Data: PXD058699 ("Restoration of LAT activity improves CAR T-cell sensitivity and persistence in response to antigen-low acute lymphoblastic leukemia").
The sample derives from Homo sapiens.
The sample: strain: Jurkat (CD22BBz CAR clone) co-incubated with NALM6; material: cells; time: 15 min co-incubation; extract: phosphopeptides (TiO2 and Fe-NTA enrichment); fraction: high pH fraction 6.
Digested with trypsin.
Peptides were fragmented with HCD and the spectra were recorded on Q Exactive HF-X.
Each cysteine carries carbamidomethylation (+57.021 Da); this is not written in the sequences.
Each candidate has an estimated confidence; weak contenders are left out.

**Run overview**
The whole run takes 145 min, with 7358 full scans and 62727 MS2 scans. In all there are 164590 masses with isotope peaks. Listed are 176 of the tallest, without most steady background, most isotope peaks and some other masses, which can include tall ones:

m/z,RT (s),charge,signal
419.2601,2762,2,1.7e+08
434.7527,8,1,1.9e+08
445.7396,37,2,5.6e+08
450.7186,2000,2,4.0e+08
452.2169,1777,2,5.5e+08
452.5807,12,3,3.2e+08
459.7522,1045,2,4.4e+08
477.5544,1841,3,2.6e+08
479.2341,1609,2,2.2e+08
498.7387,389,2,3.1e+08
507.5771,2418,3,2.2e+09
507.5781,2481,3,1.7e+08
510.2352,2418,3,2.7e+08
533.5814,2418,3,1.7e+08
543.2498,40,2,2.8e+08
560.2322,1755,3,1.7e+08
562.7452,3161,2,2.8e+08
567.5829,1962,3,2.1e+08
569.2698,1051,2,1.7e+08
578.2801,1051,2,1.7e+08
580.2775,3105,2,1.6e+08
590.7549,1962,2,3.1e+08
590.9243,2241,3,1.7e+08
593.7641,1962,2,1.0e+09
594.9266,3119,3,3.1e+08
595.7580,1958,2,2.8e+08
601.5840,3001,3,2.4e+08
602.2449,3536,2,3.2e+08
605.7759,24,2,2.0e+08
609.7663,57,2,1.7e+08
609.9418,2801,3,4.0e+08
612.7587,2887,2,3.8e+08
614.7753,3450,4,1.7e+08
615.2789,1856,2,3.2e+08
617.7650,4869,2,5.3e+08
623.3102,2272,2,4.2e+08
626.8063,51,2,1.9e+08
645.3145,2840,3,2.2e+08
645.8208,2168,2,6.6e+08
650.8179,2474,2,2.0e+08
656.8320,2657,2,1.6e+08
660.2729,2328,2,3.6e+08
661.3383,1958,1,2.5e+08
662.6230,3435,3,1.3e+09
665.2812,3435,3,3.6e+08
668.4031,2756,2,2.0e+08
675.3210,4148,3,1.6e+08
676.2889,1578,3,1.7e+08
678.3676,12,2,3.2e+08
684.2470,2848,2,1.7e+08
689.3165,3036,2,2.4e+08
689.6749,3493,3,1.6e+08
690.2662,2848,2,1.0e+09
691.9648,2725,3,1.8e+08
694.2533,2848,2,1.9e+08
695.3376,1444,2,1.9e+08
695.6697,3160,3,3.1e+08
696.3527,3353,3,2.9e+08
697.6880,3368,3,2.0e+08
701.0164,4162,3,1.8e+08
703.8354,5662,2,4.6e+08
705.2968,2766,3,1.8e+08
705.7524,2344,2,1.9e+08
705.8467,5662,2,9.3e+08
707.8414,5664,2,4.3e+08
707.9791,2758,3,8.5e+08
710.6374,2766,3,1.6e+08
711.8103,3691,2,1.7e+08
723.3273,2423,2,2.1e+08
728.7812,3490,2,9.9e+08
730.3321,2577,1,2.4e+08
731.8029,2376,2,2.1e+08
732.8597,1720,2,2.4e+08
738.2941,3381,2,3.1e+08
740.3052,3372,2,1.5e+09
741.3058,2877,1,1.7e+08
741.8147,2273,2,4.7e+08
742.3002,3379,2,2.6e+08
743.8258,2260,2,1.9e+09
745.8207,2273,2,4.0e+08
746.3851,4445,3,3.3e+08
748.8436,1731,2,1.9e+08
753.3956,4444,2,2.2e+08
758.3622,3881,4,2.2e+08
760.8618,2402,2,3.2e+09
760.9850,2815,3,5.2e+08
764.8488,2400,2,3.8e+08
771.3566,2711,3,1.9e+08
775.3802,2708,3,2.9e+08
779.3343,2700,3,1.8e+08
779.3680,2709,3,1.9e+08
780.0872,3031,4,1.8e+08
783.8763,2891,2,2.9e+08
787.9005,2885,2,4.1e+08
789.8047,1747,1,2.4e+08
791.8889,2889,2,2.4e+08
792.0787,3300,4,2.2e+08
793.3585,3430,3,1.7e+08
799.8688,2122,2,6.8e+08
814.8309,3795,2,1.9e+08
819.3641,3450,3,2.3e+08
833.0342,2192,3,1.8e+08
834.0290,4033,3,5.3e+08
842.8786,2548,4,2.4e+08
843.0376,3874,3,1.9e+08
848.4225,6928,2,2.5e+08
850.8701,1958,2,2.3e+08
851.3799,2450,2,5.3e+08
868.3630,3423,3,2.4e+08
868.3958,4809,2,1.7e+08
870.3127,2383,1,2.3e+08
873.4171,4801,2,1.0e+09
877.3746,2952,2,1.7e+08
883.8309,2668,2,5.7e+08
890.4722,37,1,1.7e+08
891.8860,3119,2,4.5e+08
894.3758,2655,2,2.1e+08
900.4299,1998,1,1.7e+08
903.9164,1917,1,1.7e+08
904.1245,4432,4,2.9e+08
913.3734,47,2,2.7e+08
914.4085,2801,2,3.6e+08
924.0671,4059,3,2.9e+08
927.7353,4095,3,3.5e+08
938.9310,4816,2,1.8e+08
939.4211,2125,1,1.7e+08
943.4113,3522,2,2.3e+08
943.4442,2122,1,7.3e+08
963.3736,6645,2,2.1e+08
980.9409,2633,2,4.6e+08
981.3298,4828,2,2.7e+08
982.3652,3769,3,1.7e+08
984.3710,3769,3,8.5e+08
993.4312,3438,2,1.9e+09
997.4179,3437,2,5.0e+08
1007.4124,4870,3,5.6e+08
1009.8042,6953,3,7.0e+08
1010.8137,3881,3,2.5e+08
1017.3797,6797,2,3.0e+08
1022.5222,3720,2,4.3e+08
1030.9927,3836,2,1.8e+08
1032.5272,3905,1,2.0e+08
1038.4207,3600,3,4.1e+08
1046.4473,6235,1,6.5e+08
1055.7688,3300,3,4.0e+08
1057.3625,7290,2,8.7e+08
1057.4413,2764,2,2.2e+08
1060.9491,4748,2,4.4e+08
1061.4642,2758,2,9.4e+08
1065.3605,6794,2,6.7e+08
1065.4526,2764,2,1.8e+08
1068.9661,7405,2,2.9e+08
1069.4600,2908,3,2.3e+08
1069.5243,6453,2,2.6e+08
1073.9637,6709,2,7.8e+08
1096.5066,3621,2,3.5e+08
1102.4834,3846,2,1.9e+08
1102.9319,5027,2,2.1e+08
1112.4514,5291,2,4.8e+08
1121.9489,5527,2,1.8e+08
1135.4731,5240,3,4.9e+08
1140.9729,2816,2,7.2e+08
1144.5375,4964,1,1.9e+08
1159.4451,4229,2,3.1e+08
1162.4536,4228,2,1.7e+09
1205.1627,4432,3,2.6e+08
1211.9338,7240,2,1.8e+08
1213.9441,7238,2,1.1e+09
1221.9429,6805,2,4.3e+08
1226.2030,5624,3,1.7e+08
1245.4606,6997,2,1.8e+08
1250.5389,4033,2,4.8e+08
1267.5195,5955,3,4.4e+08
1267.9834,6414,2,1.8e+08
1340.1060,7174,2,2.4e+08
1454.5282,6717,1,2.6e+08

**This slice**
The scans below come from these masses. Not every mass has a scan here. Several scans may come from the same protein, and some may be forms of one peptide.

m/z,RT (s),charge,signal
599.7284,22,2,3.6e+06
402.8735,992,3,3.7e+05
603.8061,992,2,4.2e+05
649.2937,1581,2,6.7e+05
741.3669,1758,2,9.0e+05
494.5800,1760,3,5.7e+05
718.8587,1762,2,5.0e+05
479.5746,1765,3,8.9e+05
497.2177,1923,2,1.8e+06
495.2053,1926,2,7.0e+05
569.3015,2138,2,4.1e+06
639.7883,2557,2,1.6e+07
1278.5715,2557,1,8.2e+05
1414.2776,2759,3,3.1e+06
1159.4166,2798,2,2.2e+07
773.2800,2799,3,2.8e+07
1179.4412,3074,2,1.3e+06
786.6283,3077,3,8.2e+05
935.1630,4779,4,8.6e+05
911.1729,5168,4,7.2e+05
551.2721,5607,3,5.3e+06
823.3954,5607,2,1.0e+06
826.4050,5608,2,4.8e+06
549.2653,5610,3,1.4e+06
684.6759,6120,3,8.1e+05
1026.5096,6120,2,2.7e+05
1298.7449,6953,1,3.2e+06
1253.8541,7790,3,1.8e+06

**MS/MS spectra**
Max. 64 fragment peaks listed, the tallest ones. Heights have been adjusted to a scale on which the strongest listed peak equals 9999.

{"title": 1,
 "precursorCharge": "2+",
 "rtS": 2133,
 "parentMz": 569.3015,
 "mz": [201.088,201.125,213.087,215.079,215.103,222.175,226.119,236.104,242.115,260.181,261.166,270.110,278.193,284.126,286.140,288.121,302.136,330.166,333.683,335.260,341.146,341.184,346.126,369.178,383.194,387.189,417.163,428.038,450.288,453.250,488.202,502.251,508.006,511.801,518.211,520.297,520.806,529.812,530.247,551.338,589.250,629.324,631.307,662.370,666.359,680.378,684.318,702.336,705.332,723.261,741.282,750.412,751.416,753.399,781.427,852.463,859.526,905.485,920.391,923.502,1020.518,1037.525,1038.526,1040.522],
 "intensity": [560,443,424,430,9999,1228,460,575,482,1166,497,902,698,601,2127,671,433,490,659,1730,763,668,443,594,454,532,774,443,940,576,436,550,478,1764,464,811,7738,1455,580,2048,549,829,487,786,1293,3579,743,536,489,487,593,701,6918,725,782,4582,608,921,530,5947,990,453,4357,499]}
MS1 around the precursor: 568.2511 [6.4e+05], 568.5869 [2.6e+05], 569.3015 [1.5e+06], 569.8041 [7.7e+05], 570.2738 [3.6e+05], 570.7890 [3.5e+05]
Explained peaks: y2+ +AK[Label:2H(4)] at 222.18, y3+ +L at 335.26, y4+ +D at 450.29, y5+ +T at 551.34, y6+ +E at 680.38, y7+ +A at 751.42, y8+ +T at 852.46, y9+ +A at 923.50, y10+ +D at 1038.53, b2+ +VD at 215.10, b3+ +A at 286.14, b4+ +T at 387.19, y6-H2O+ at 662.37, y9-H2O+ at 905.49, y9-H2O++ at 453.25, y10-H2O+ at 1020.52, b4-H2O+ at 369.18, internal AE at 201.09, internal DAT-H2O at 270.11, internal TAE-H2O at 284.13, internal DAT at 288.12, internal TAE at 302.14, internal TDL at 330.17, internal ETD at 346.13, internal AETD at 417.16
Assignment: VDATAETDLAK[Label:2H(4)] (99%)

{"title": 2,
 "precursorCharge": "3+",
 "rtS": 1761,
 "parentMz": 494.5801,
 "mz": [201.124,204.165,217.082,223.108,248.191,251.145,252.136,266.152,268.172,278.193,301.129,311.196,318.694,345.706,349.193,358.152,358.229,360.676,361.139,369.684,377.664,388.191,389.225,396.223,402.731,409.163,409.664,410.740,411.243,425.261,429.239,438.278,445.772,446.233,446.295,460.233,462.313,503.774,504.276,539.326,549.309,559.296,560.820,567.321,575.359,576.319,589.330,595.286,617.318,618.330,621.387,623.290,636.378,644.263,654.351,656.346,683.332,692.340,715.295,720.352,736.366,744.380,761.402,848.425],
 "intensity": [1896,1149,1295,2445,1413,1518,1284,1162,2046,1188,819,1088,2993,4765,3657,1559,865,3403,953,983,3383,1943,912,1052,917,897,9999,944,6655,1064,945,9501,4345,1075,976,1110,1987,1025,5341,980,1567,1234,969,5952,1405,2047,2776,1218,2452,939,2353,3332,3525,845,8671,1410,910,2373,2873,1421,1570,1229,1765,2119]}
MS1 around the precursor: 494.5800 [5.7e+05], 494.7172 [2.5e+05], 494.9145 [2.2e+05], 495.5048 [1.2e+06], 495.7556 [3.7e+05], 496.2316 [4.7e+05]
Explained peaks: y2+ +SR[Label:13C(6)] at 268.17, y4+ +GI at 438.28, y5+ +E at 567.32, y6+ +S at 654.35, b2+ +AK[Label:2H(4)] at 204.17, b6+ at 715.30, b6++ at 358.15, y2-NH3+ at 251.15, y5-H2O+ at 549.31, b6-H3PO4+ at 617.32
Assignment: AK[Label:2H(4)]S[Phospho]TQDLSEGISR[Label:13C(6)] (65%); else AK[Label:2H(4)]ST[Phospho]QDLSEGISR[Label:13C(6)] (30%)

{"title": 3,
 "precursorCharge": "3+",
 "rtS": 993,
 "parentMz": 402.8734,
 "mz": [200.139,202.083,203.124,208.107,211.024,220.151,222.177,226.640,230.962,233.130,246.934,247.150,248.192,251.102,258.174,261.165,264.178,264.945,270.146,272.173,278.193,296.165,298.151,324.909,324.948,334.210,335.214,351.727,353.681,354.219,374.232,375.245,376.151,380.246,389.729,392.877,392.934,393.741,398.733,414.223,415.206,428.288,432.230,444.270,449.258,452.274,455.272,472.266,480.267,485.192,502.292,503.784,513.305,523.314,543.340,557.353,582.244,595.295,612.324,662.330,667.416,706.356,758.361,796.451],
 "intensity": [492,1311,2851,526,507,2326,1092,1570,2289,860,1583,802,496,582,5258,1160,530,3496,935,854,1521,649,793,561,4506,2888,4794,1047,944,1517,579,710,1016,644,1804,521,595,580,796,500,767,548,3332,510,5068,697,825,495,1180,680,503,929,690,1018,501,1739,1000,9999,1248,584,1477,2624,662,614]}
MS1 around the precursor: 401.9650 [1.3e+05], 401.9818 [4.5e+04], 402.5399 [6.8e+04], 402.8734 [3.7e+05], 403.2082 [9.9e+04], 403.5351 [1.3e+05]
Explained peaks: y2+ +PR[Label:13C(6)] at 278.19, y3+ +G at 335.21, y4+ +N at 449.26, y5+ +Y at 612.32, b2+ +GR[Label:13C(6)] at 220.15, b4+ +PY at 480.27, b5+ +D at 595.30, b5++ at 298.15, b6+ +Y at 758.36, y2-NH3+ at 261.17, y4-NH3+ at 432.23, b2-NH3+ at 203.12, a4+ at 452.27, internal PYD at 376.15
Assignment: GR[Label:13C(6)]PYDYNGPR[Label:13C(6)] (99%)

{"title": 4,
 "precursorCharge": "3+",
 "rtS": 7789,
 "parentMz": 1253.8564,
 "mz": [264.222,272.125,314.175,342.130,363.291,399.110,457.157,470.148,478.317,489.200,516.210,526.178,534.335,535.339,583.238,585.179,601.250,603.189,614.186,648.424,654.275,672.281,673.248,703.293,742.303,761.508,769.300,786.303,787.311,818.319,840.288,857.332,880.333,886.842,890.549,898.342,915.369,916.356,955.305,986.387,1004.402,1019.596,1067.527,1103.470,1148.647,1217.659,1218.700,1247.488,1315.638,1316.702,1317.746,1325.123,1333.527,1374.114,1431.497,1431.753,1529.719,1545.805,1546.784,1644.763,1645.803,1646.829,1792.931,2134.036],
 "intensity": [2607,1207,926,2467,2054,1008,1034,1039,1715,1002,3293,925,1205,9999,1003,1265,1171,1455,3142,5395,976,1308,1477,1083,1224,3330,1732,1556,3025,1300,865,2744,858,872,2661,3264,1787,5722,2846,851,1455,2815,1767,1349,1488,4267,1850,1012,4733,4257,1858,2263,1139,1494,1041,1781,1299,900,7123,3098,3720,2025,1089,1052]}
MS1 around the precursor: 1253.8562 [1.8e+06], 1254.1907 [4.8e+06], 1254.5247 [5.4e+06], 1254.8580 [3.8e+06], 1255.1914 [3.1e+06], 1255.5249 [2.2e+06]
Explained peaks: y2+ +LK[Label:2H(4)] at 264.22, y3+ +V at 363.29, y4+ +D at 478.32, y5+ +G at 535.34, y6+ +L at 648.42, y7+ +L at 761.51, y8+ +E at 890.55, y9+ +E at 1019.60, y10+ +E at 1148.65, y11+ +S[Phospho] at 1315.64, y13+ +DV at 1529.72, y14+ +D at 1644.76, b3+ +ALE at 314.18, b9+ at 915.37, y11-H3PO4+ at 1217.66, y13-H3PO4+ at 1431.75, y14-H3PO4+ at 1546.78, y16-H3PO4+ at 1792.93, y19-H3PO4+ at 2134.04, y19-H3PO4++ at 1067.53, y24-H3PO4++ at 1374.11, b6-NH3+ at 583.24, b7-NH3+ at 654.28, b8-NH3+ at 769.30, b9-NH3+ at 898.34, internal GDV at 272.13, internal DEP at 342.13, internal DPED at 457.16, internal PEDF at 489.20, internal PSFS[Phospho]D at 614.19, internal PEDFVD at 703.29
Assignment: ALENGDADEPSFS[Phospho]DPEDFVDDVS[Phospho]EEELLGDVLK[Label:2H(4)] (50%); else ALENGDADEPS[Phospho]FSDPEDFVDDVS[Phospho]EEELLGDVLK[Label:2H(4)] (45%)

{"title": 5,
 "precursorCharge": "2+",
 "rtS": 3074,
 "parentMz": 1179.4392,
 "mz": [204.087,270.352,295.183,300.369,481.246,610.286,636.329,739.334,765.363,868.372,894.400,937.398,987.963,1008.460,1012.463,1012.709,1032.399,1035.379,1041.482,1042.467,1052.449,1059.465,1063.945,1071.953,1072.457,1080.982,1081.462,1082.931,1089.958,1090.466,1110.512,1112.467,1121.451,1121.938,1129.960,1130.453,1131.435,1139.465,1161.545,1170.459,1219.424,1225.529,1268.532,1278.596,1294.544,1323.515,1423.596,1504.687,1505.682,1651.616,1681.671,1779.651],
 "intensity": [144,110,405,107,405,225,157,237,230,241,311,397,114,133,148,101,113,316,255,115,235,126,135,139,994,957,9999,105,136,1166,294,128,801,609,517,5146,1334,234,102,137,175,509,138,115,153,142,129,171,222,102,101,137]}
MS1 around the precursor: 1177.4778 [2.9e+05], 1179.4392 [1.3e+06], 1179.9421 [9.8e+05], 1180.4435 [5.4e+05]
Explained peaks: y3+ +GGR[Label:13C(6)] at 295.18, y5+ +GE at 481.25, y6+ +E at 610.29, y7+ +E at 739.33, y8+ +E at 868.37, y9+ +S[Phospho] at 1035.38, b5+ at 636.33, b6+ +E at 765.36, b7+ +E at 894.40, b8+ +F at 1041.48, b10+ +S[Phospho]D at 1323.52, y9-H3PO4+ at 937.40, y11-H3PO4+ at 1219.42, b9-H3PO4+ at 1110.51, b10-H3PO4+ at 1225.53, b14-H3PO4+ at 1779.65, p-H3PO4++ at 1130.45
Assignment: R[Label:13C(6)]IACEEEFS[Phospho]DS[Phospho]EEEGEGGR[Label:13C(6)] (99%)

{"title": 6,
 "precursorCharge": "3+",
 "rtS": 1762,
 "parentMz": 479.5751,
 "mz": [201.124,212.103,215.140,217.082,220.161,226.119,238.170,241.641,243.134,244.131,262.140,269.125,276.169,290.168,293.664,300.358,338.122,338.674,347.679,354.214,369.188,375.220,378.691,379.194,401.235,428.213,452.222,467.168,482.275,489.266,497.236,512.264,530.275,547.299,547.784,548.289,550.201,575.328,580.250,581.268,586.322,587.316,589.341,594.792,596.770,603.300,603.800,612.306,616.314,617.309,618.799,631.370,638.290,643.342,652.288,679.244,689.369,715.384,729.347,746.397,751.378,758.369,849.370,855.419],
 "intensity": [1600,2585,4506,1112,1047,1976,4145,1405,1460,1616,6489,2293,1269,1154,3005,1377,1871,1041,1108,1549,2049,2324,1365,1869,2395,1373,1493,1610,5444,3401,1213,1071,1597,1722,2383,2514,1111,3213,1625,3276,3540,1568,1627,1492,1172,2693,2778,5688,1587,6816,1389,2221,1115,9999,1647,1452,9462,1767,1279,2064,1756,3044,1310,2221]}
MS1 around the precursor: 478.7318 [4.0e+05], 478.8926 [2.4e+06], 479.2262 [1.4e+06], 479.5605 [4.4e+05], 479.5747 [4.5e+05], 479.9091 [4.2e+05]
Explained peaks: y2+ +SK[Label:2H(4)] at 238.17, y3+ +Y at 401.24, y4+ +E at 530.28, y5+ +S at 617.31, y10++ at 618.80, b2+ +SI at 201.12, b5+ +R[Label:13C(6)]PD at 575.33, b6+ +N at 689.37, y2-H2O+ at 220.16, y4-H2O+ at 512.26
Assignment: SIR[Label:13C(6)]PDNMSEYSK[Label:2H(4)] (99%)

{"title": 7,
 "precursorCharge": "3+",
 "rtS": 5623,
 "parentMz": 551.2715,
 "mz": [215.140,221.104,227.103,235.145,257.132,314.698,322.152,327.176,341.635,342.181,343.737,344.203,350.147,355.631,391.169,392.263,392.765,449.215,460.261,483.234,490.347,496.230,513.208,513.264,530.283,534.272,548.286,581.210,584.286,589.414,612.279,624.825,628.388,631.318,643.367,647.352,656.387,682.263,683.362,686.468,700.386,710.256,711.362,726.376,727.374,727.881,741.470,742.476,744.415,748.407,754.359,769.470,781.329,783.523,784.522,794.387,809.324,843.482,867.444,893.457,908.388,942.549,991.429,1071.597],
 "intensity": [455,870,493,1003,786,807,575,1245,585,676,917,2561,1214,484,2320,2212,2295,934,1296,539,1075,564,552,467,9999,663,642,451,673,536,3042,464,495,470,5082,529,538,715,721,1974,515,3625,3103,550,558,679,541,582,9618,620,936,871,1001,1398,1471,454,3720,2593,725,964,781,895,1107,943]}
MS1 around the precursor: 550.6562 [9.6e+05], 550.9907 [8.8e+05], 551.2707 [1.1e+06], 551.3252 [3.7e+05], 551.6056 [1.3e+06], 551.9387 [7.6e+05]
Explained peaks: y2+ +YR[Label:13C(6)] at 344.20, y3+ +W at 530.28, y4+ +L at 643.37, y5+ +T at 744.42, y6+ +V at 843.48, y7+ +V at 942.55, y8+ +E at 1071.60, b4+ at 581.21, b5+ +E at 710.26, b5++ at 355.63, b6+ +V at 809.32, b7+ +V at 908.39, y2-NH3+ at 327.18, y3-NH3++ at 257.13, y11-H3PO4++ at 727.88, b4-H3PO4+ at 483.23, b5-H3PO4+ at 612.28, b8-H2O+ at 991.43, a2+ at 235.15, a5+ at 682.26, a6+ at 781.33, internal TL at 215.14, internal WY at 350.15
Assignment: VYT[Phospho]HEVVTLWYR[Label:13C(6)] (95%)

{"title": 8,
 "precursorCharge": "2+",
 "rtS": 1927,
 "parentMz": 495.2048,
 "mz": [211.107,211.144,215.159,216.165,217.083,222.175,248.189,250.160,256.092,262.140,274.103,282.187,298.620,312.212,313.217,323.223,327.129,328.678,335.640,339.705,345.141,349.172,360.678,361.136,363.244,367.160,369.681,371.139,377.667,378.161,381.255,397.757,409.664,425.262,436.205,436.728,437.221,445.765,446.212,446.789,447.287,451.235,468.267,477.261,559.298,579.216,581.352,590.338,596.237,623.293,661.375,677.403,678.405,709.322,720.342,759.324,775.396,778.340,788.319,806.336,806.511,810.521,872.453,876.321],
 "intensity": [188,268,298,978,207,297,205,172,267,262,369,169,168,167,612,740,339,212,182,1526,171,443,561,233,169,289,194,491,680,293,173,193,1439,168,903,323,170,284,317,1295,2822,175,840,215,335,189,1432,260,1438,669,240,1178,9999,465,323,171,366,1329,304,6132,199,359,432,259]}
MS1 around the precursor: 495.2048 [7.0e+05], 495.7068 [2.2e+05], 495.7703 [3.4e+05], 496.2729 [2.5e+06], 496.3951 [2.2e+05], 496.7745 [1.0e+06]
Explained peaks: y2+ +DK at 262.14, y3+ +S at 349.17, y4+ +S at 436.21, y5+ +C at 596.24, y5++ at 298.62, y6+ +I at 709.32, y7+ +S[Phospho] at 876.32, y5-NH3+ at 579.22, y7-H3PO4+ at 778.34, p-H3PO4++ at 446.21
Assignment: IS[Phospho]ICSSDK (90%)

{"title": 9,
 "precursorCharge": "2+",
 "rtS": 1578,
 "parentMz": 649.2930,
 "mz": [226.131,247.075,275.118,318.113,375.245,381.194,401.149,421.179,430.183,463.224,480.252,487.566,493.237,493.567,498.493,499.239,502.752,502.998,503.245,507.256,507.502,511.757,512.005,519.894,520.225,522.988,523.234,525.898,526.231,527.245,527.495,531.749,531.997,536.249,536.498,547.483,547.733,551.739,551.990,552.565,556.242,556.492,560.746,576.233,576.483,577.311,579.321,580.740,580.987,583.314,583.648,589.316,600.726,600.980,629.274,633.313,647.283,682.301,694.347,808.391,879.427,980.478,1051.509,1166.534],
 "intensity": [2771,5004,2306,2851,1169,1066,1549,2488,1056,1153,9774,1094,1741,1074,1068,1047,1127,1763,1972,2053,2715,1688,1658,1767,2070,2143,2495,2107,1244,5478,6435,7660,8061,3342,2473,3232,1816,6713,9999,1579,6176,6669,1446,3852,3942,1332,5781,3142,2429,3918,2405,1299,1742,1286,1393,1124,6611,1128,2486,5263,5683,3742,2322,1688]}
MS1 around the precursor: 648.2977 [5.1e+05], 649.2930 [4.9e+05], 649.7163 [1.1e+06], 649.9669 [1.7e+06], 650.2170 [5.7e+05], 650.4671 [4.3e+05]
Explained peaks: y4+ at 480.25, y5+ +V at 579.32, y6+ +D at 694.35, y7+ +N at 808.39, y8+ +A at 879.43, y9+ +T at 980.48, y10+ +A at 1051.51, y11+ +D at 1166.53, b2+ +MD at 247.08, b3+ +A at 318.11, y4-NH3+ at 463.22, b4-H2O+ at 401.15
Assignment: MDATANDVPSDR[Label:13C(6)] (99%)

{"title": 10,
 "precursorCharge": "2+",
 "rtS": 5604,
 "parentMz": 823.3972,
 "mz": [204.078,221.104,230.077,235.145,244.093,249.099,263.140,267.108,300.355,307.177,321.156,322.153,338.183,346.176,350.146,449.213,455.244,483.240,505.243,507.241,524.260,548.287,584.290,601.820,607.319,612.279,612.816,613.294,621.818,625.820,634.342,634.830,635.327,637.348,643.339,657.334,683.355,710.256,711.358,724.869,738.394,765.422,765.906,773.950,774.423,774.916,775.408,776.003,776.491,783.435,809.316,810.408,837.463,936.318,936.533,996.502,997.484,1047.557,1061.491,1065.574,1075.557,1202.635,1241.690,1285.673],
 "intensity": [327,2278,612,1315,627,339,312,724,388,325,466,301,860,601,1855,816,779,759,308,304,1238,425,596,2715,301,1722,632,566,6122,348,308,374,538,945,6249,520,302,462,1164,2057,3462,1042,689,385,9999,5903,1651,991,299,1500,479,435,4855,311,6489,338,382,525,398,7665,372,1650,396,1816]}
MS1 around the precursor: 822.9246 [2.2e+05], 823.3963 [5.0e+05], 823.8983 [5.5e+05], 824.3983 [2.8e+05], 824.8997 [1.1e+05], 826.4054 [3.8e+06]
Against scan 7, the neutral mass is about 6.01 Da lighter. The peaks in common include that scan's b5+. Moved by the same mass: that scan's y2+ to 338.18, y3+ to 524.26, y4+ to 637.35, y5+ to 738.39, y6+ to 837.46.
Explained peaks: y2+ +YR at 338.18, y3+ +W at 524.26, y4+ +L at 637.35, y5+ +T at 738.39, y6+ +V at 837.46, y7+ +V at 936.53, y8+ +E at 1065.57, y9+ +H at 1202.64, y9++ at 601.82, b2+ +VY at 263.14, b5+ +T[Phospho]HE at 710.26, y2-NH3+ at 321.16, y3-NH3+ at 507.24, y8-H2O+ at 1047.56, y10-H3PO4+ at 1285.67, y10-H3PO4++ at 643.34, y11-H3PO4++ at 724.87, b3-H3PO4+ at 346.18, b4-H3PO4+ at 483.24, b5-H3PO4+ at 612.28, b7-H3PO4+ at 810.41, a2+ at 235.15, internal HE-H2O at 249.10, internal HE at 267.11
Assignment: VYT[Phospho]HEVVTLWYR (99%)

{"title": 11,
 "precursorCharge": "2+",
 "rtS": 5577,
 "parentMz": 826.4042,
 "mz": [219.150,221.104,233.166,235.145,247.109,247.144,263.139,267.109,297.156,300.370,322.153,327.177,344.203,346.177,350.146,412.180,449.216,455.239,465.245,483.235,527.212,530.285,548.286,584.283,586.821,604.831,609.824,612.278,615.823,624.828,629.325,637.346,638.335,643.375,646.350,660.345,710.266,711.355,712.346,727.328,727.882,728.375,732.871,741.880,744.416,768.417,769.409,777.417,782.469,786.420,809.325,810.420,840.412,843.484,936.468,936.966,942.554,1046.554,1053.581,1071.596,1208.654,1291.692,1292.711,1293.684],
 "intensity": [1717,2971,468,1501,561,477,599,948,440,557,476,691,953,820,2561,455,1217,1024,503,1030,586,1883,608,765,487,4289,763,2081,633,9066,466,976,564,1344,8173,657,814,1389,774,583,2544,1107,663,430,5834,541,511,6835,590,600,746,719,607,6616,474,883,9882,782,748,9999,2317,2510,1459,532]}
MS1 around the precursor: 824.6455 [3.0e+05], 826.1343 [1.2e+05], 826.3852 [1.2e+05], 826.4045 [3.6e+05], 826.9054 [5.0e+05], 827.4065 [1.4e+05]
Same neutral mass as scan 7, in a different charge state. Recurring here: that scan's b6+, y2+, y3+, y5+, y6+, y7+ and y8+.
Explained peaks: y2+ +YR[Label:13C(6)] at 344.20, y3+ +W at 530.29, y5+ +TL at 744.42, y6+ +V at 843.48, y7+ +V at 942.55, y8+ +E at 1071.60, y9+ +H at 1208.65, y9++ at 604.83, b2+ +VY at 263.14, b6+ at 809.33, y2-NH3+ at 327.18, y8-H2O+ at 1053.58, y10-H3PO4+ at 1291.69, y10-H3PO4++ at 646.35, y11-H3PO4++ at 727.88, b3-H3PO4+ at 346.18, b4-H3PO4+ at 483.24, b5-H3PO4+ at 612.28, b7-H3PO4+ at 810.42, b11-H2O++ at 727.33, a2+ at 235.15, p-H3PO4++ at 777.42, internal HE at 267.11, internal HEVV at 465.25
Assignment: VYT[Phospho]HEVVTLWYR[Label:13C(6)] (99%)

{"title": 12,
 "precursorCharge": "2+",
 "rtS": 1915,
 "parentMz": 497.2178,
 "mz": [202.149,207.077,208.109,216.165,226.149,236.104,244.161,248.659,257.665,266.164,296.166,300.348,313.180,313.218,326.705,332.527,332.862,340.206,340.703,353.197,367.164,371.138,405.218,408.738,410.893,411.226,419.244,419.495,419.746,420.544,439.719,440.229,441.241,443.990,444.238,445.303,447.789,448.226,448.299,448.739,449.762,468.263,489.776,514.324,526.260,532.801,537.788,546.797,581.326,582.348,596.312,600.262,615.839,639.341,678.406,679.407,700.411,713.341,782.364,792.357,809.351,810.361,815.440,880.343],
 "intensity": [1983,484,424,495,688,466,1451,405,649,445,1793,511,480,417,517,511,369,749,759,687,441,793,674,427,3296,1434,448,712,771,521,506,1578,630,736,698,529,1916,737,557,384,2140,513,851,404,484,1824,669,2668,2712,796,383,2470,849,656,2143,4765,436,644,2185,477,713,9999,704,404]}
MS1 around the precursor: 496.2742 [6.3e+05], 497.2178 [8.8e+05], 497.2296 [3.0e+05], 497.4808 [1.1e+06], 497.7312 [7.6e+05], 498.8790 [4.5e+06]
Against scan 8, the neutral mass is about 4.03 Da heavier. Shifted by that mass: that scan's y2+ to 266.16, y3+ to 353.20, y4+ to 440.23, y5+ to 600.26, y6+ to 713.34.
Explained peaks: y2+ +DK[Label:2H(4)] at 266.16, y3+ +S at 353.20, y4+ +S at 440.23, y5+ +C at 600.26, y6+ +I at 713.34, y7+ +S[Phospho] at 880.34, y7-H3PO4+ at 782.36, p-H3PO4++ at 448.23
Assignment: IS[Phospho]ICSSDK[Label:2H(4)] (90%)

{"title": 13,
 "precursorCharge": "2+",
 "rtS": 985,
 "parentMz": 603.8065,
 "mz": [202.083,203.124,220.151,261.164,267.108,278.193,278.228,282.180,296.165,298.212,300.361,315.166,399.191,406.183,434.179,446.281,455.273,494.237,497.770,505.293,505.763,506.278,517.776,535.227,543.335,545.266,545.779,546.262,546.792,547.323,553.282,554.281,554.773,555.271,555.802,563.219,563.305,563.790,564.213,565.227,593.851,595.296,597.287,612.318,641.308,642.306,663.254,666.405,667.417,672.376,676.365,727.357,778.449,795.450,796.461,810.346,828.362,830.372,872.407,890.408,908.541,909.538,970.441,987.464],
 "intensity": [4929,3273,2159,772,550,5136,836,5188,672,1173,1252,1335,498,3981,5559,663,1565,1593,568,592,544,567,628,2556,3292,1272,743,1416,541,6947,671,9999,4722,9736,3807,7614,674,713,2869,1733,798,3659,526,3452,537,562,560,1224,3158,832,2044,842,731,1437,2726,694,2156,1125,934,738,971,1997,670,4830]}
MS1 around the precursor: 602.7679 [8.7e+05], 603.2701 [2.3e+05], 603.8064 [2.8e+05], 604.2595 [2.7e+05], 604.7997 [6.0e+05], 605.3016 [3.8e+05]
The same neutral mass as scan 3, in a different charge state and at about the same time. Recurring here: that scan's b2+, b5+, y2+ and y5+.
Explained peaks: y2+ +PR[Label:13C(6)] at 278.19, y5+ +YNG at 612.32, y6+ +D at 727.36, y7+ +Y at 890.41, y8+ +P at 987.46, y8++ at 494.24, b2+ +GR[Label:13C(6)] at 220.15, b5+ +PYD at 595.30, b7+ +YN at 872.41, y2-NH3+ at 261.16, y8-NH3+ at 970.44, b2-NH3+ at 203.12
Assignment: GR[Label:13C(6)]PYDYNGPR[Label:13C(6)] (99%)

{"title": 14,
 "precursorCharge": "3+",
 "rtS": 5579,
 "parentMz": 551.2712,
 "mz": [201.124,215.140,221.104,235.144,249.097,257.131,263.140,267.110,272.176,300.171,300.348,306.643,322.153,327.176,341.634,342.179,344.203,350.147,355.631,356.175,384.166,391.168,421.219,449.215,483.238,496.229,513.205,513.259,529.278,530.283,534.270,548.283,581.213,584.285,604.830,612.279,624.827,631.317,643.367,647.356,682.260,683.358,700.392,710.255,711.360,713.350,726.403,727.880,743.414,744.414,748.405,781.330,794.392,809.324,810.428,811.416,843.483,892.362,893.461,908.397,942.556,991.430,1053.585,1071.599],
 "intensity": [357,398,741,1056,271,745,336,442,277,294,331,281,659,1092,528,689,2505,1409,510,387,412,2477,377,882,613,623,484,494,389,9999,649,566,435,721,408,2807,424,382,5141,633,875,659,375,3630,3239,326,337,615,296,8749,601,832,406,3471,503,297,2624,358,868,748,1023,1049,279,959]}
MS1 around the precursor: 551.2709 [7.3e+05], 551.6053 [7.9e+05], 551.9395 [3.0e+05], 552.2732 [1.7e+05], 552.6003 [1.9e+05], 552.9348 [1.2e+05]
Same precursor as scan 7. Shared peaks include that scan's b7+, y2+, y3+, y4+, y5+, y6+, y7+ and y8+.
Explained peaks: y2+ +YR[Label:13C(6)] at 344.20, y3+ +W at 530.28, y4+ +L at 643.37, y5+ +T at 744.41, y6+ +V at 843.48, y7+ +V at 942.56, y8+ +E at 1071.60, y9++ +H at 604.83, b2+ +VY at 263.14, b4+ +T[Phospho]H at 581.21, b5+ +E at 710.26, b5++ at 355.63, b6+ +V at 809.32, b7+ +V at 908.40, y2-NH3+ at 327.18, y3-NH3+ at 513.26, y3-NH3++ at 257.13, y5-H2O+ at 726.40, y8-H2O+ at 1053.59, y11-H3PO4++ at 727.88, b4-H3PO4+ at 483.24, b5-H3PO4+ at 612.28, b5-H3PO4++ at 306.64, b6-H3PO4++ at 356.18, b8-H2O+ at 991.43, a2+ at 235.14, a5+ at 682.26, a6+ at 781.33, internal VT at 201.12, internal TL at 215.14, internal HE-H2O at 249.10, internal HE at 267.11, internal LW-CO at 272.18, internal LW at 300.17
Assignment: VYT[Phospho]HEVVTLWYR[Label:13C(6)] (99%)

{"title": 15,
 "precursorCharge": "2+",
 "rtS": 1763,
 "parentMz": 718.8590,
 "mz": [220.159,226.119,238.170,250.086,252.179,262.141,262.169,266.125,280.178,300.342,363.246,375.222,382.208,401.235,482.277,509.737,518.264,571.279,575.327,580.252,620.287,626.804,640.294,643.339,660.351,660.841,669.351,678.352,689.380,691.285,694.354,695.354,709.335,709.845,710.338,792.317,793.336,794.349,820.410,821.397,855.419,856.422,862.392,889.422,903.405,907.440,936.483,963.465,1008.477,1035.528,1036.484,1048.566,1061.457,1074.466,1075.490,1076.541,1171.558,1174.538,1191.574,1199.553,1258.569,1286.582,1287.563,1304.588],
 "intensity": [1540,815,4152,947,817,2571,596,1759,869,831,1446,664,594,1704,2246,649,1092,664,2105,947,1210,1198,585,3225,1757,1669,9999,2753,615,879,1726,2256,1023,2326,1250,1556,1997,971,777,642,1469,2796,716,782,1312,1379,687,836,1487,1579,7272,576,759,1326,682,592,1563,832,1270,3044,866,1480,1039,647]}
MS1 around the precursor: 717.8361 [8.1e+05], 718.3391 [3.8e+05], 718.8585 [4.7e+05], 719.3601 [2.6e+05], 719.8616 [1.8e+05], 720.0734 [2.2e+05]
Same neutral mass as scan 6, at another charge and at about the same time. Recurring here: scan 6's b5+, y2+ and y3+.
Explained peaks: y2+ +SK[Label:2H(4)] at 238.17, y3+ +Y at 401.24, y7+ at 862.39, y9+ +PD at 1074.47, b3+ +SIR[Label:13C(6)] at 363.25, b5+ +PD at 575.33, b7+ +NM at 820.41, b8+ +S at 907.44, b9+ +E at 1036.48, b10+ +Y at 1199.55, b11+ +S at 1286.58, y2-H2O+ at 220.16, b8-H2O+ at 889.42, b9-H2O++ at 509.74, a10+ at 1171.56, p-NH3++ at 710.34
Assignment: SIR[Label:13C(6)]PDNMSEYSK[Label:2H(4)] (99%)

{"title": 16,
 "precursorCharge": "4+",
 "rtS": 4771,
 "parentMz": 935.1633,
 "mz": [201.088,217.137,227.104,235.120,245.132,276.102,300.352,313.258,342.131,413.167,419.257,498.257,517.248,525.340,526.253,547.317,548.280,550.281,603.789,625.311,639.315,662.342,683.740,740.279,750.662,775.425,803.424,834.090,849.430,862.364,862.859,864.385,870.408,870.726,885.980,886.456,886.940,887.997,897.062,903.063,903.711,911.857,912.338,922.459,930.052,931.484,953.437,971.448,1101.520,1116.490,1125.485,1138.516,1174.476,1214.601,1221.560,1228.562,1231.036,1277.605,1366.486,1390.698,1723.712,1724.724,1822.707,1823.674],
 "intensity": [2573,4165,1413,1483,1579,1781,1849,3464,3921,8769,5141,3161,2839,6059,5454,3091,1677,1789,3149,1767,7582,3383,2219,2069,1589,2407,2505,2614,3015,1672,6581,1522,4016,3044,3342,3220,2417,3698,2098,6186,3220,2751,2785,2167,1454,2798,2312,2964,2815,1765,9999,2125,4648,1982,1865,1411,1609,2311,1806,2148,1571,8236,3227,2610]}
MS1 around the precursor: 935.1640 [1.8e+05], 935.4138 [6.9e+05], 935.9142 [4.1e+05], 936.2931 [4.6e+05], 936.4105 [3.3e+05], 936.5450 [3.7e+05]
Explained peaks: y2+ +K[Label:2H(4)]R[Label:13C(6)] at 313.26, y4+ +PD at 525.34, y15+ at 1822.71, y15++ at 911.86, y20++ at 1174.48, y21++ +I at 1231.04, b2+ +ML at 245.13, b5+ +PHA at 550.28, b8+ +PGV at 803.42, b9+ +Q at 931.48, b11++ +M[Oxidation]Q at 603.79, b12+ +A at 1277.61, b12++ at 639.32, b13+ +I at 1390.70, y15-H3PO4+ at 1724.72, y15-H3PO4++ at 862.86, y20-H3PO4++ at 1125.49, a2+ at 217.14, a8+ at 775.43, internal PED at 342.13, internal PEDA at 413.17, internal PEDAI at 526.25
Assignment: MLPHAPGVQM[Oxidation]QAIPEDAIPEES[Phospho]GDEDEDDPDK[Label:2H(4)]R[Label:13C(6)] (90%)

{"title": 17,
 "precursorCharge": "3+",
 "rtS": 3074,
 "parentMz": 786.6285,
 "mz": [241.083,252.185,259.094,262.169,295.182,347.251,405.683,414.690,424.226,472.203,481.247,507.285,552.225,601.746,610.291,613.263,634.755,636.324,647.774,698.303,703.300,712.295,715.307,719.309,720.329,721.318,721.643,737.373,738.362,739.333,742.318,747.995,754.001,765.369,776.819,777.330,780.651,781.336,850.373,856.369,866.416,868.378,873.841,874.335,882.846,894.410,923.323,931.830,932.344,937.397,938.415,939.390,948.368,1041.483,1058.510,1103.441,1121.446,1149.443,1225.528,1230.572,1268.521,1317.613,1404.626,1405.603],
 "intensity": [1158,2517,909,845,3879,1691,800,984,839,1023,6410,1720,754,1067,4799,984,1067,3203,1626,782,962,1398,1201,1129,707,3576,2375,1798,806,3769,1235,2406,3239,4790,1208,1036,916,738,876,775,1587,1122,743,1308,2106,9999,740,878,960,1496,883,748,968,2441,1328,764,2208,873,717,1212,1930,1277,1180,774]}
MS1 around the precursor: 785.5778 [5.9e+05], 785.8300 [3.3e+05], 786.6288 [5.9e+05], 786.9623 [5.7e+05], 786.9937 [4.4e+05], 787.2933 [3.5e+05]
Same neutral mass as scan 5, in a different charge state and at about the same time. The peaks in common include that scan's b6+, b7+, b8+, y3+, y5+, y6+, y7+ and y8+.
Explained peaks: y3+ +GGR[Label:13C(6)] at 295.18, y4+ +E at 424.23, y5+ +G at 481.25, y6+ +E at 610.29, y7+ +E at 739.33, y8+ +E at 868.38, b3+ +R[Label:13C(6)]IA at 347.25, b4+ +C at 507.29, b5+ +E at 636.32, b6+ +E at 765.37, b7+ +E at 894.41, b8+ +F at 1041.48, y7-H2O+ at 721.32, y8-H2O+ at 850.37, y9-H3PO4+ at 937.40, b10-H3PO4+ at 1225.53, b10-H3PO4++ at 613.26, a6+ at 737.37, a7+ at 866.42, internal EE-H2O at 241.08, internal EE at 259.09
Assignment: R[Label:13C(6)]IACEEEFS[Phospho]DS[Phospho]EEEGEGGR[Label:13C(6)] (99%)

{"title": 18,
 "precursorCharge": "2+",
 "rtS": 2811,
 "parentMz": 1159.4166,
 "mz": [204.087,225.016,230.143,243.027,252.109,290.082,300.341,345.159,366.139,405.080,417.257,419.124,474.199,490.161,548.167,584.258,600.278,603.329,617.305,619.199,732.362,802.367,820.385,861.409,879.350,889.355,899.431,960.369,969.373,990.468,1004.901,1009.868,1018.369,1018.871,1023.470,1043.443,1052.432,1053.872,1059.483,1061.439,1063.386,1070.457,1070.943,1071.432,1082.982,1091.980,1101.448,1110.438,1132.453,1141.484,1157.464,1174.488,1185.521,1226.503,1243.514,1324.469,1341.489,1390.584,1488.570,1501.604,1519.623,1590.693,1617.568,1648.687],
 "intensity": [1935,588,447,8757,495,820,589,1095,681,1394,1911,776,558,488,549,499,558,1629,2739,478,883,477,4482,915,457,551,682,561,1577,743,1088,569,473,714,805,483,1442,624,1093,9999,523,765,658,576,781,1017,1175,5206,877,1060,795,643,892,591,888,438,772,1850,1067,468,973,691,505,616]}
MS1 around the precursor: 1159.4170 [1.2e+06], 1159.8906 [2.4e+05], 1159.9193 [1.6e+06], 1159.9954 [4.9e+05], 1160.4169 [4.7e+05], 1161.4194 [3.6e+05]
Explained peaks: y4+ at 417.26, y6+ +GE at 603.33, y7+ +E at 732.36, y8+ +E at 861.41, y9+ +E at 990.47, y10+ +S[Phospho] at 1157.46, b3+ +IAC at 345.16, b4+ +E at 474.20, b7+ +EEF at 879.35, y10-H3PO4+ at 1059.48, y11-H3PO4+ at 1174.49, y12-H3PO4+ at 1341.49, y13-H3PO4+ at 1488.57, y17-H3PO4++ at 1018.37, y18-H3PO4++ at 1053.87, b9-H3PO4+ at 1063.39, p-H3PO4++ at 1110.44, internal CEE at 419.12, internal ACEE at 490.16, internal CEEE at 548.17, y17-H3PO4++ isotope at 1018.87
Assignment: IACEEEFS[Phospho]DS[Phospho]EEEGEGGRK (99%)

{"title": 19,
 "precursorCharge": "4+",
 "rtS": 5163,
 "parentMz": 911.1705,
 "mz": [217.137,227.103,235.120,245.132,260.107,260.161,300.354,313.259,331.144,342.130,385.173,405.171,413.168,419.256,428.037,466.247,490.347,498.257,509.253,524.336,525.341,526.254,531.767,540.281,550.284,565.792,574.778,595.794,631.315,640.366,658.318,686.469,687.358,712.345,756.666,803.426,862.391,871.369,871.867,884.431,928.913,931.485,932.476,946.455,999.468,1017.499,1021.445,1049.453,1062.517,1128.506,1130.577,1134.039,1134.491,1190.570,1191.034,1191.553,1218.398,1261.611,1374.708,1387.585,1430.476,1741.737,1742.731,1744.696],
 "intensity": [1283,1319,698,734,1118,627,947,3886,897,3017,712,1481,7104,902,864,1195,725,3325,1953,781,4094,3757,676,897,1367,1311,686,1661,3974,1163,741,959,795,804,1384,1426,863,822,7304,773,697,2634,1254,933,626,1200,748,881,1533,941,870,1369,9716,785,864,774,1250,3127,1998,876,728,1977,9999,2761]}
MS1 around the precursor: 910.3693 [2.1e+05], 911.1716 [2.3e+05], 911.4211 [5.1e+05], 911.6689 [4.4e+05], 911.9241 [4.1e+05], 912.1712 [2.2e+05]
Compared with scan 16, this peptide measures about 95.97 Da lighter. The peaks in common include that scan's b2+, b5+, b8+, b9+, y2+ and y4+.
Explained peaks: y2+ +K[Label:2H(4)]R[Label:13C(6)] at 313.26, y4+ +PD at 525.34, y5+ +D at 640.37, y7+ +ED at 884.43, y8+ +D at 999.47, y9+ +E at 1128.51, y12+ +SGD at 1387.59, y15+ +PEE at 1742.73, y15++ at 871.87, y18++ +DAI at 1021.45, y20++ +PE at 1134.49, y20+++ at 756.67, y21++ +I at 1191.03, b2+ +ML at 245.13, b5+ +PHA at 550.28, b8+ +PGV at 803.43, b9+ +Q at 931.49, b9++ at 466.25, b10+ +M at 1062.52, b10++ at 531.77, b11++ +Q at 595.79, b12+ +A at 1261.61, b12++ at 631.32, b13+ +I at 1374.71, b23-NH3++ at 1191.55, a2+ at 217.14, internal PE at 227.10, internal PH at 235.12, internal QM at 260.11, internal MQA at 331.14, internal PED at 342.13, internal PEDA at 413.17, internal PEDAI at 526.25
Assignment: MLPHAPGVQMQAIPEDAIPEESGDEDEDDPDK[Label:2H(4)]R[Label:13C(6)] (99%)

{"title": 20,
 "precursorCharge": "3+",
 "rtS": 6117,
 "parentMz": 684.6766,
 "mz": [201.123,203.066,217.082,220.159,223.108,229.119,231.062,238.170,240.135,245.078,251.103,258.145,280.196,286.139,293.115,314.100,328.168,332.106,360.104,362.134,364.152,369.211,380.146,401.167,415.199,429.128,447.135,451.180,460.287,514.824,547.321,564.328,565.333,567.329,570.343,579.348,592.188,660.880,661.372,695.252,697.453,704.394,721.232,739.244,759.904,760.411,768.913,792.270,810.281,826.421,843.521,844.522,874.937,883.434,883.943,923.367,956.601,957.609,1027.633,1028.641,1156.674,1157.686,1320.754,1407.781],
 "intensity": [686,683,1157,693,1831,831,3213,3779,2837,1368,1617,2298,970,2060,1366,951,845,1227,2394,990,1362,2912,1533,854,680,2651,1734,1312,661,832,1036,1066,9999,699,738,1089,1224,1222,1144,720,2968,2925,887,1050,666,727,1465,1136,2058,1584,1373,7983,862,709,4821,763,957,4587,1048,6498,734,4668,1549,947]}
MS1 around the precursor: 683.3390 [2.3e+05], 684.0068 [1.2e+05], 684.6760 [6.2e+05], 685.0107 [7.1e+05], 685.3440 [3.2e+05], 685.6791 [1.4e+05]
Explained peaks: y2+ +SK[Label:2H(4)] at 238.17, y3+ +M at 369.21, y5+ +PV at 565.33, y6+ +K[Label:2H(4)] at 697.45, y7+ +F at 844.52, y8+ +I at 957.61, y9+ +A at 1028.64, y9++ at 514.82, y10+ +E at 1157.69, y10++ at 579.35, y11+ +Y at 1320.75, y11++ at 660.88, y12+ +S at 1407.78, y12++ at 704.39, y13++ +E at 768.91, y14++ +D at 826.42, y15++ +D at 883.94, b3+ +DGI at 286.14, b4+ +D at 401.17, y2-H2O+ at 220.16, y5-H2O+ at 547.32, y10-H2O++ at 570.34, y13-H2O++ at 759.90, y15-H2O++ at 874.94, a3+ at 258.15, internal ID-CO at 201.12, internal DD-CO at 203.07, internal ES at 217.08, internal SY-CO at 223.11, internal ID at 229.12, internal DD at 231.06, internal DE at 245.08, internal SY at 251.10, internal FK[Label:2H(4)] at 280.20, internal YE at 293.12, internal PVM at 328.17, internal DDE at 360.10, internal ESY-H2O at 362.13, internal YEA at 364.15, internal ESY at 380.15, internal PVMS at 415.20, internal DDES at 447.14, internal SYEA at 451.18, internal K[Label:2H(4)]PVM at 460.29, y13-H2O++ isotope at 760.41
Assignment: DGIDDESYEAIFK[Label:2H(4)]PVMSK[Label:2H(4)] (99%)

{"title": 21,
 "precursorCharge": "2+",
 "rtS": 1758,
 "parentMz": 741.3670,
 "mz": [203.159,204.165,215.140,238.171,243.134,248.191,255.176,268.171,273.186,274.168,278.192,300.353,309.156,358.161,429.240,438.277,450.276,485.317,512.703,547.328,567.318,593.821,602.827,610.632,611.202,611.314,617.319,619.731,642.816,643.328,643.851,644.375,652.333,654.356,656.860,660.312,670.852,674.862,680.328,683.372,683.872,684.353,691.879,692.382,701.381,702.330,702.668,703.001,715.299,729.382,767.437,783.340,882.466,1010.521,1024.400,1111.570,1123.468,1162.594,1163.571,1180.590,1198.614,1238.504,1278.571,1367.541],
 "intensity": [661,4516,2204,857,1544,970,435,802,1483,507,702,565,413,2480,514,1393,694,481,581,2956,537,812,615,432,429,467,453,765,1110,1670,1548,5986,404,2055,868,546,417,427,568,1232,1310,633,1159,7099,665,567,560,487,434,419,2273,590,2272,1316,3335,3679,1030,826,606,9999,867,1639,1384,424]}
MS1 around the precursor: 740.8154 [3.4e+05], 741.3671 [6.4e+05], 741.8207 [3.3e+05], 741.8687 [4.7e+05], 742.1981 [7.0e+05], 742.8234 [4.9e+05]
Explained peaks: y2+ +SR[Label:13C(6)] at 268.17, y4+ +GI at 438.28, y5+ +E at 567.32, y6+ +S at 654.36, y7+ +L at 767.44, y8+ +D at 882.47, y9+ +Q at 1010.52, y10+ +T at 1111.57, y11+ +S[Phospho] at 1278.57, b2+ +AK[Label:2H(4)] at 204.17, b6+ at 715.30, y11-H3PO4+ at 1180.59, y12-H3PO4++ at 656.86, b3-H3PO4+ at 273.19, b6-H3PO4+ at 617.32, p-H3PO4++ at 692.38
Assignment: AK[Label:2H(4)]S[Phospho]TQDLSEGISR[Label:13C(6)] (95%)

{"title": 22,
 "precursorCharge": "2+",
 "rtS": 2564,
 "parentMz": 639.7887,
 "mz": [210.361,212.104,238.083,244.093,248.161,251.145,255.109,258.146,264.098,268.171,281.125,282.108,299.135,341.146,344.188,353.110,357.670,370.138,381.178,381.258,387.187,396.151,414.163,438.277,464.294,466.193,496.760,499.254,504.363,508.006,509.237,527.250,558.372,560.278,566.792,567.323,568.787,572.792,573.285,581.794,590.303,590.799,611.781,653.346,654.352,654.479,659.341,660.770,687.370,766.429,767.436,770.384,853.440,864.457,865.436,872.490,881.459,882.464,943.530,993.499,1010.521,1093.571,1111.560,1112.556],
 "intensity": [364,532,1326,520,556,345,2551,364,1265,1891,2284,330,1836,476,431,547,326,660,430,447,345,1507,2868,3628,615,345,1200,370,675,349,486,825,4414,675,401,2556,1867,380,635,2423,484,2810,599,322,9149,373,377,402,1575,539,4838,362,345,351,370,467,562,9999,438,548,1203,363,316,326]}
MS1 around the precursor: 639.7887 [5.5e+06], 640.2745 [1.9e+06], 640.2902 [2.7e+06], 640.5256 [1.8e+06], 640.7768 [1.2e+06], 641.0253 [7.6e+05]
Relative to scan 21, this peptide measures about 203.16 Da lighter. Shared peaks include that scan's y2+, y4+, y5+, y6+, y7+, y8+, y9+ and y10+.
Explained peaks: y2+ +SR[Label:13C(6)] at 268.17, y3+ +I at 381.26, y4+ +G at 438.28, y5+ +E at 567.32, y6+ +S at 654.35, y7+ +L at 767.44, y8+ +D at 882.46, y9+ +Q at 1010.52, y10+ +T at 1111.56, y2-NH3+ at 251.15, y8-H2O+ at 864.46, y8-NH3+ at 865.44, y9-NH3+ at 993.50, y9-H2O++ at 496.76, b3-H3PO4+ at 299.14, b4-H3PO4+ at 414.16, b5-H3PO4+ at 527.25, p-H3PO4++ at 590.80, internal QD at 244.09, internal GIS at 258.15, internal LSEG at 387.19, y10+ isotope at 1112.56
Assignment: S[Phospho]TQDLSEGISR[Label:13C(6)] (85%); else ST[Phospho]QDLSEGISR[Label:13C(6)] (15%)

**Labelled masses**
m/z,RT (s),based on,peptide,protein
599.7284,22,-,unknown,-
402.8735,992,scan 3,GR[Label:13C(6)]PYDYNGPR[Label:13C(6)],PDIA4
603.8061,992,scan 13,GR[Label:13C(6)]PYDYNGPR[Label:13C(6)],PDIA4
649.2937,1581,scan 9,MDATANDVPSDR[Label:13C(6)],PDIA4
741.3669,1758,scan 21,AK[Label:2H(4)]S[Phospho]TQDLSEGISR[Label:13C(6)],AKAP5
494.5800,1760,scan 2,AK[Label:2H(4)]S[Phospho]TQDLSEGISR[Label:13C(6)] (site uncertain),AKAP5
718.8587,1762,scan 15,SIR[Label:13C(6)]PDNMSEYSK[Label:2H(4)],HDAC1 (or a close relative)
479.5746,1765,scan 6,SIR[Label:13C(6)]PDNMSEYSK[Label:2H(4)],HDAC1 (or a close relative)
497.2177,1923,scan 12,IS[Phospho]ICSSDK[Label:2H(4)],HDAC1
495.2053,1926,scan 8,IS[Phospho]ICSSDK,HDAC1
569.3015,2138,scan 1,VDATAETDLAK[Label:2H(4)],PDIA4
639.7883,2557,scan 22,S[Phospho]TQDLSEGISR[Label:13C(6)] (site uncertain),AKAP5
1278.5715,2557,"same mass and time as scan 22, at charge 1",S[Phospho]TQDLSEGISR[Label:13C(6)] (site uncertain),AKAP5
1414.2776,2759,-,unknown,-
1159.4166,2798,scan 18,IACEEEFS[Phospho]DS[Phospho]EEEGEGGRK,HDAC1
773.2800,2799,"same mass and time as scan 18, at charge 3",IACEEEFS[Phospho]DS[Phospho]EEEGEGGRK,HDAC1
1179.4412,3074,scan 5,R[Label:13C(6)]IACEEEFS[Phospho]DS[Phospho]EEEGEGGR[Label:13C(6)],HDAC1
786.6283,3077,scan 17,R[Label:13C(6)]IACEEEFS[Phospho]DS[Phospho]EEEGEGGR[Label:13C(6)],HDAC1
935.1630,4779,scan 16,MLPHAPGVQM[Oxidation]QAIPEDAIPEES[Phospho]GDEDEDDPDK[Label:2H(4)]R[Label:13C(6)],HDAC1
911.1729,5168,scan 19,MLPHAPGVQMQAIPEDAIPEESGDEDEDDPDK[Label:2H(4)]R[Label:13C(6)],HDAC1
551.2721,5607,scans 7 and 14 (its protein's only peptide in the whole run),VYT[Phospho]HEVVTLWYR[Label:13C(6)],CDK1 (rests on one peptide)
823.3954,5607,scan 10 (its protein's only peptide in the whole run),VYT[Phospho]HEVVTLWYR,CDK1 (rests on one peptide)
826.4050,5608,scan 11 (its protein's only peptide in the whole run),VYT[Phospho]HEVVTLWYR[Label:13C(6)],CDK1 (rests on one peptide)
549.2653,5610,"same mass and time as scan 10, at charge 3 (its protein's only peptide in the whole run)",VYT[Phospho]HEVVTLWYR,CDK1 (rests on one peptide)
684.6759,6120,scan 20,DGIDDESYEAIFK[Label:2H(4)]PVMSK[Label:2H(4)],HDAC1
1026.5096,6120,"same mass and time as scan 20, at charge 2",DGIDDESYEAIFK[Label:2H(4)]PVMSK[Label:2H(4)],HDAC1
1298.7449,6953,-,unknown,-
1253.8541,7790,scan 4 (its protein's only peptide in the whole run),ALENGDADEPSFS[Phospho]DPEDFVDDVS[Phospho]EEELLGDVLK[Label:2H(4)] (site uncertain),EIF3B (rests on one peptide)

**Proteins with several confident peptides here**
- Scans 1, 3, 9 and 13: 3 peptides of Protein disulfide-isomerase A4 (PDIA4, P13667). These scans cover residues 235-245, 261-270 and 583-594 of its 645 residues.
- Scans 2, 21 and 22: 2 peptides of A-kinase anchor protein 5 (AKAP5, P24588). These scans cover residues 176-188 of its 427 residues.
- Scans 5, 6, 8, 12, 15, 16, 17, 18, 19 and 20: 6 peptides of Histone deacetylase 1 (HDAC1, Q13547). These scans cover residues 78-89, 230-247 and 372-432 of its 482 residues. 1 of the peptides could also come from a close relative.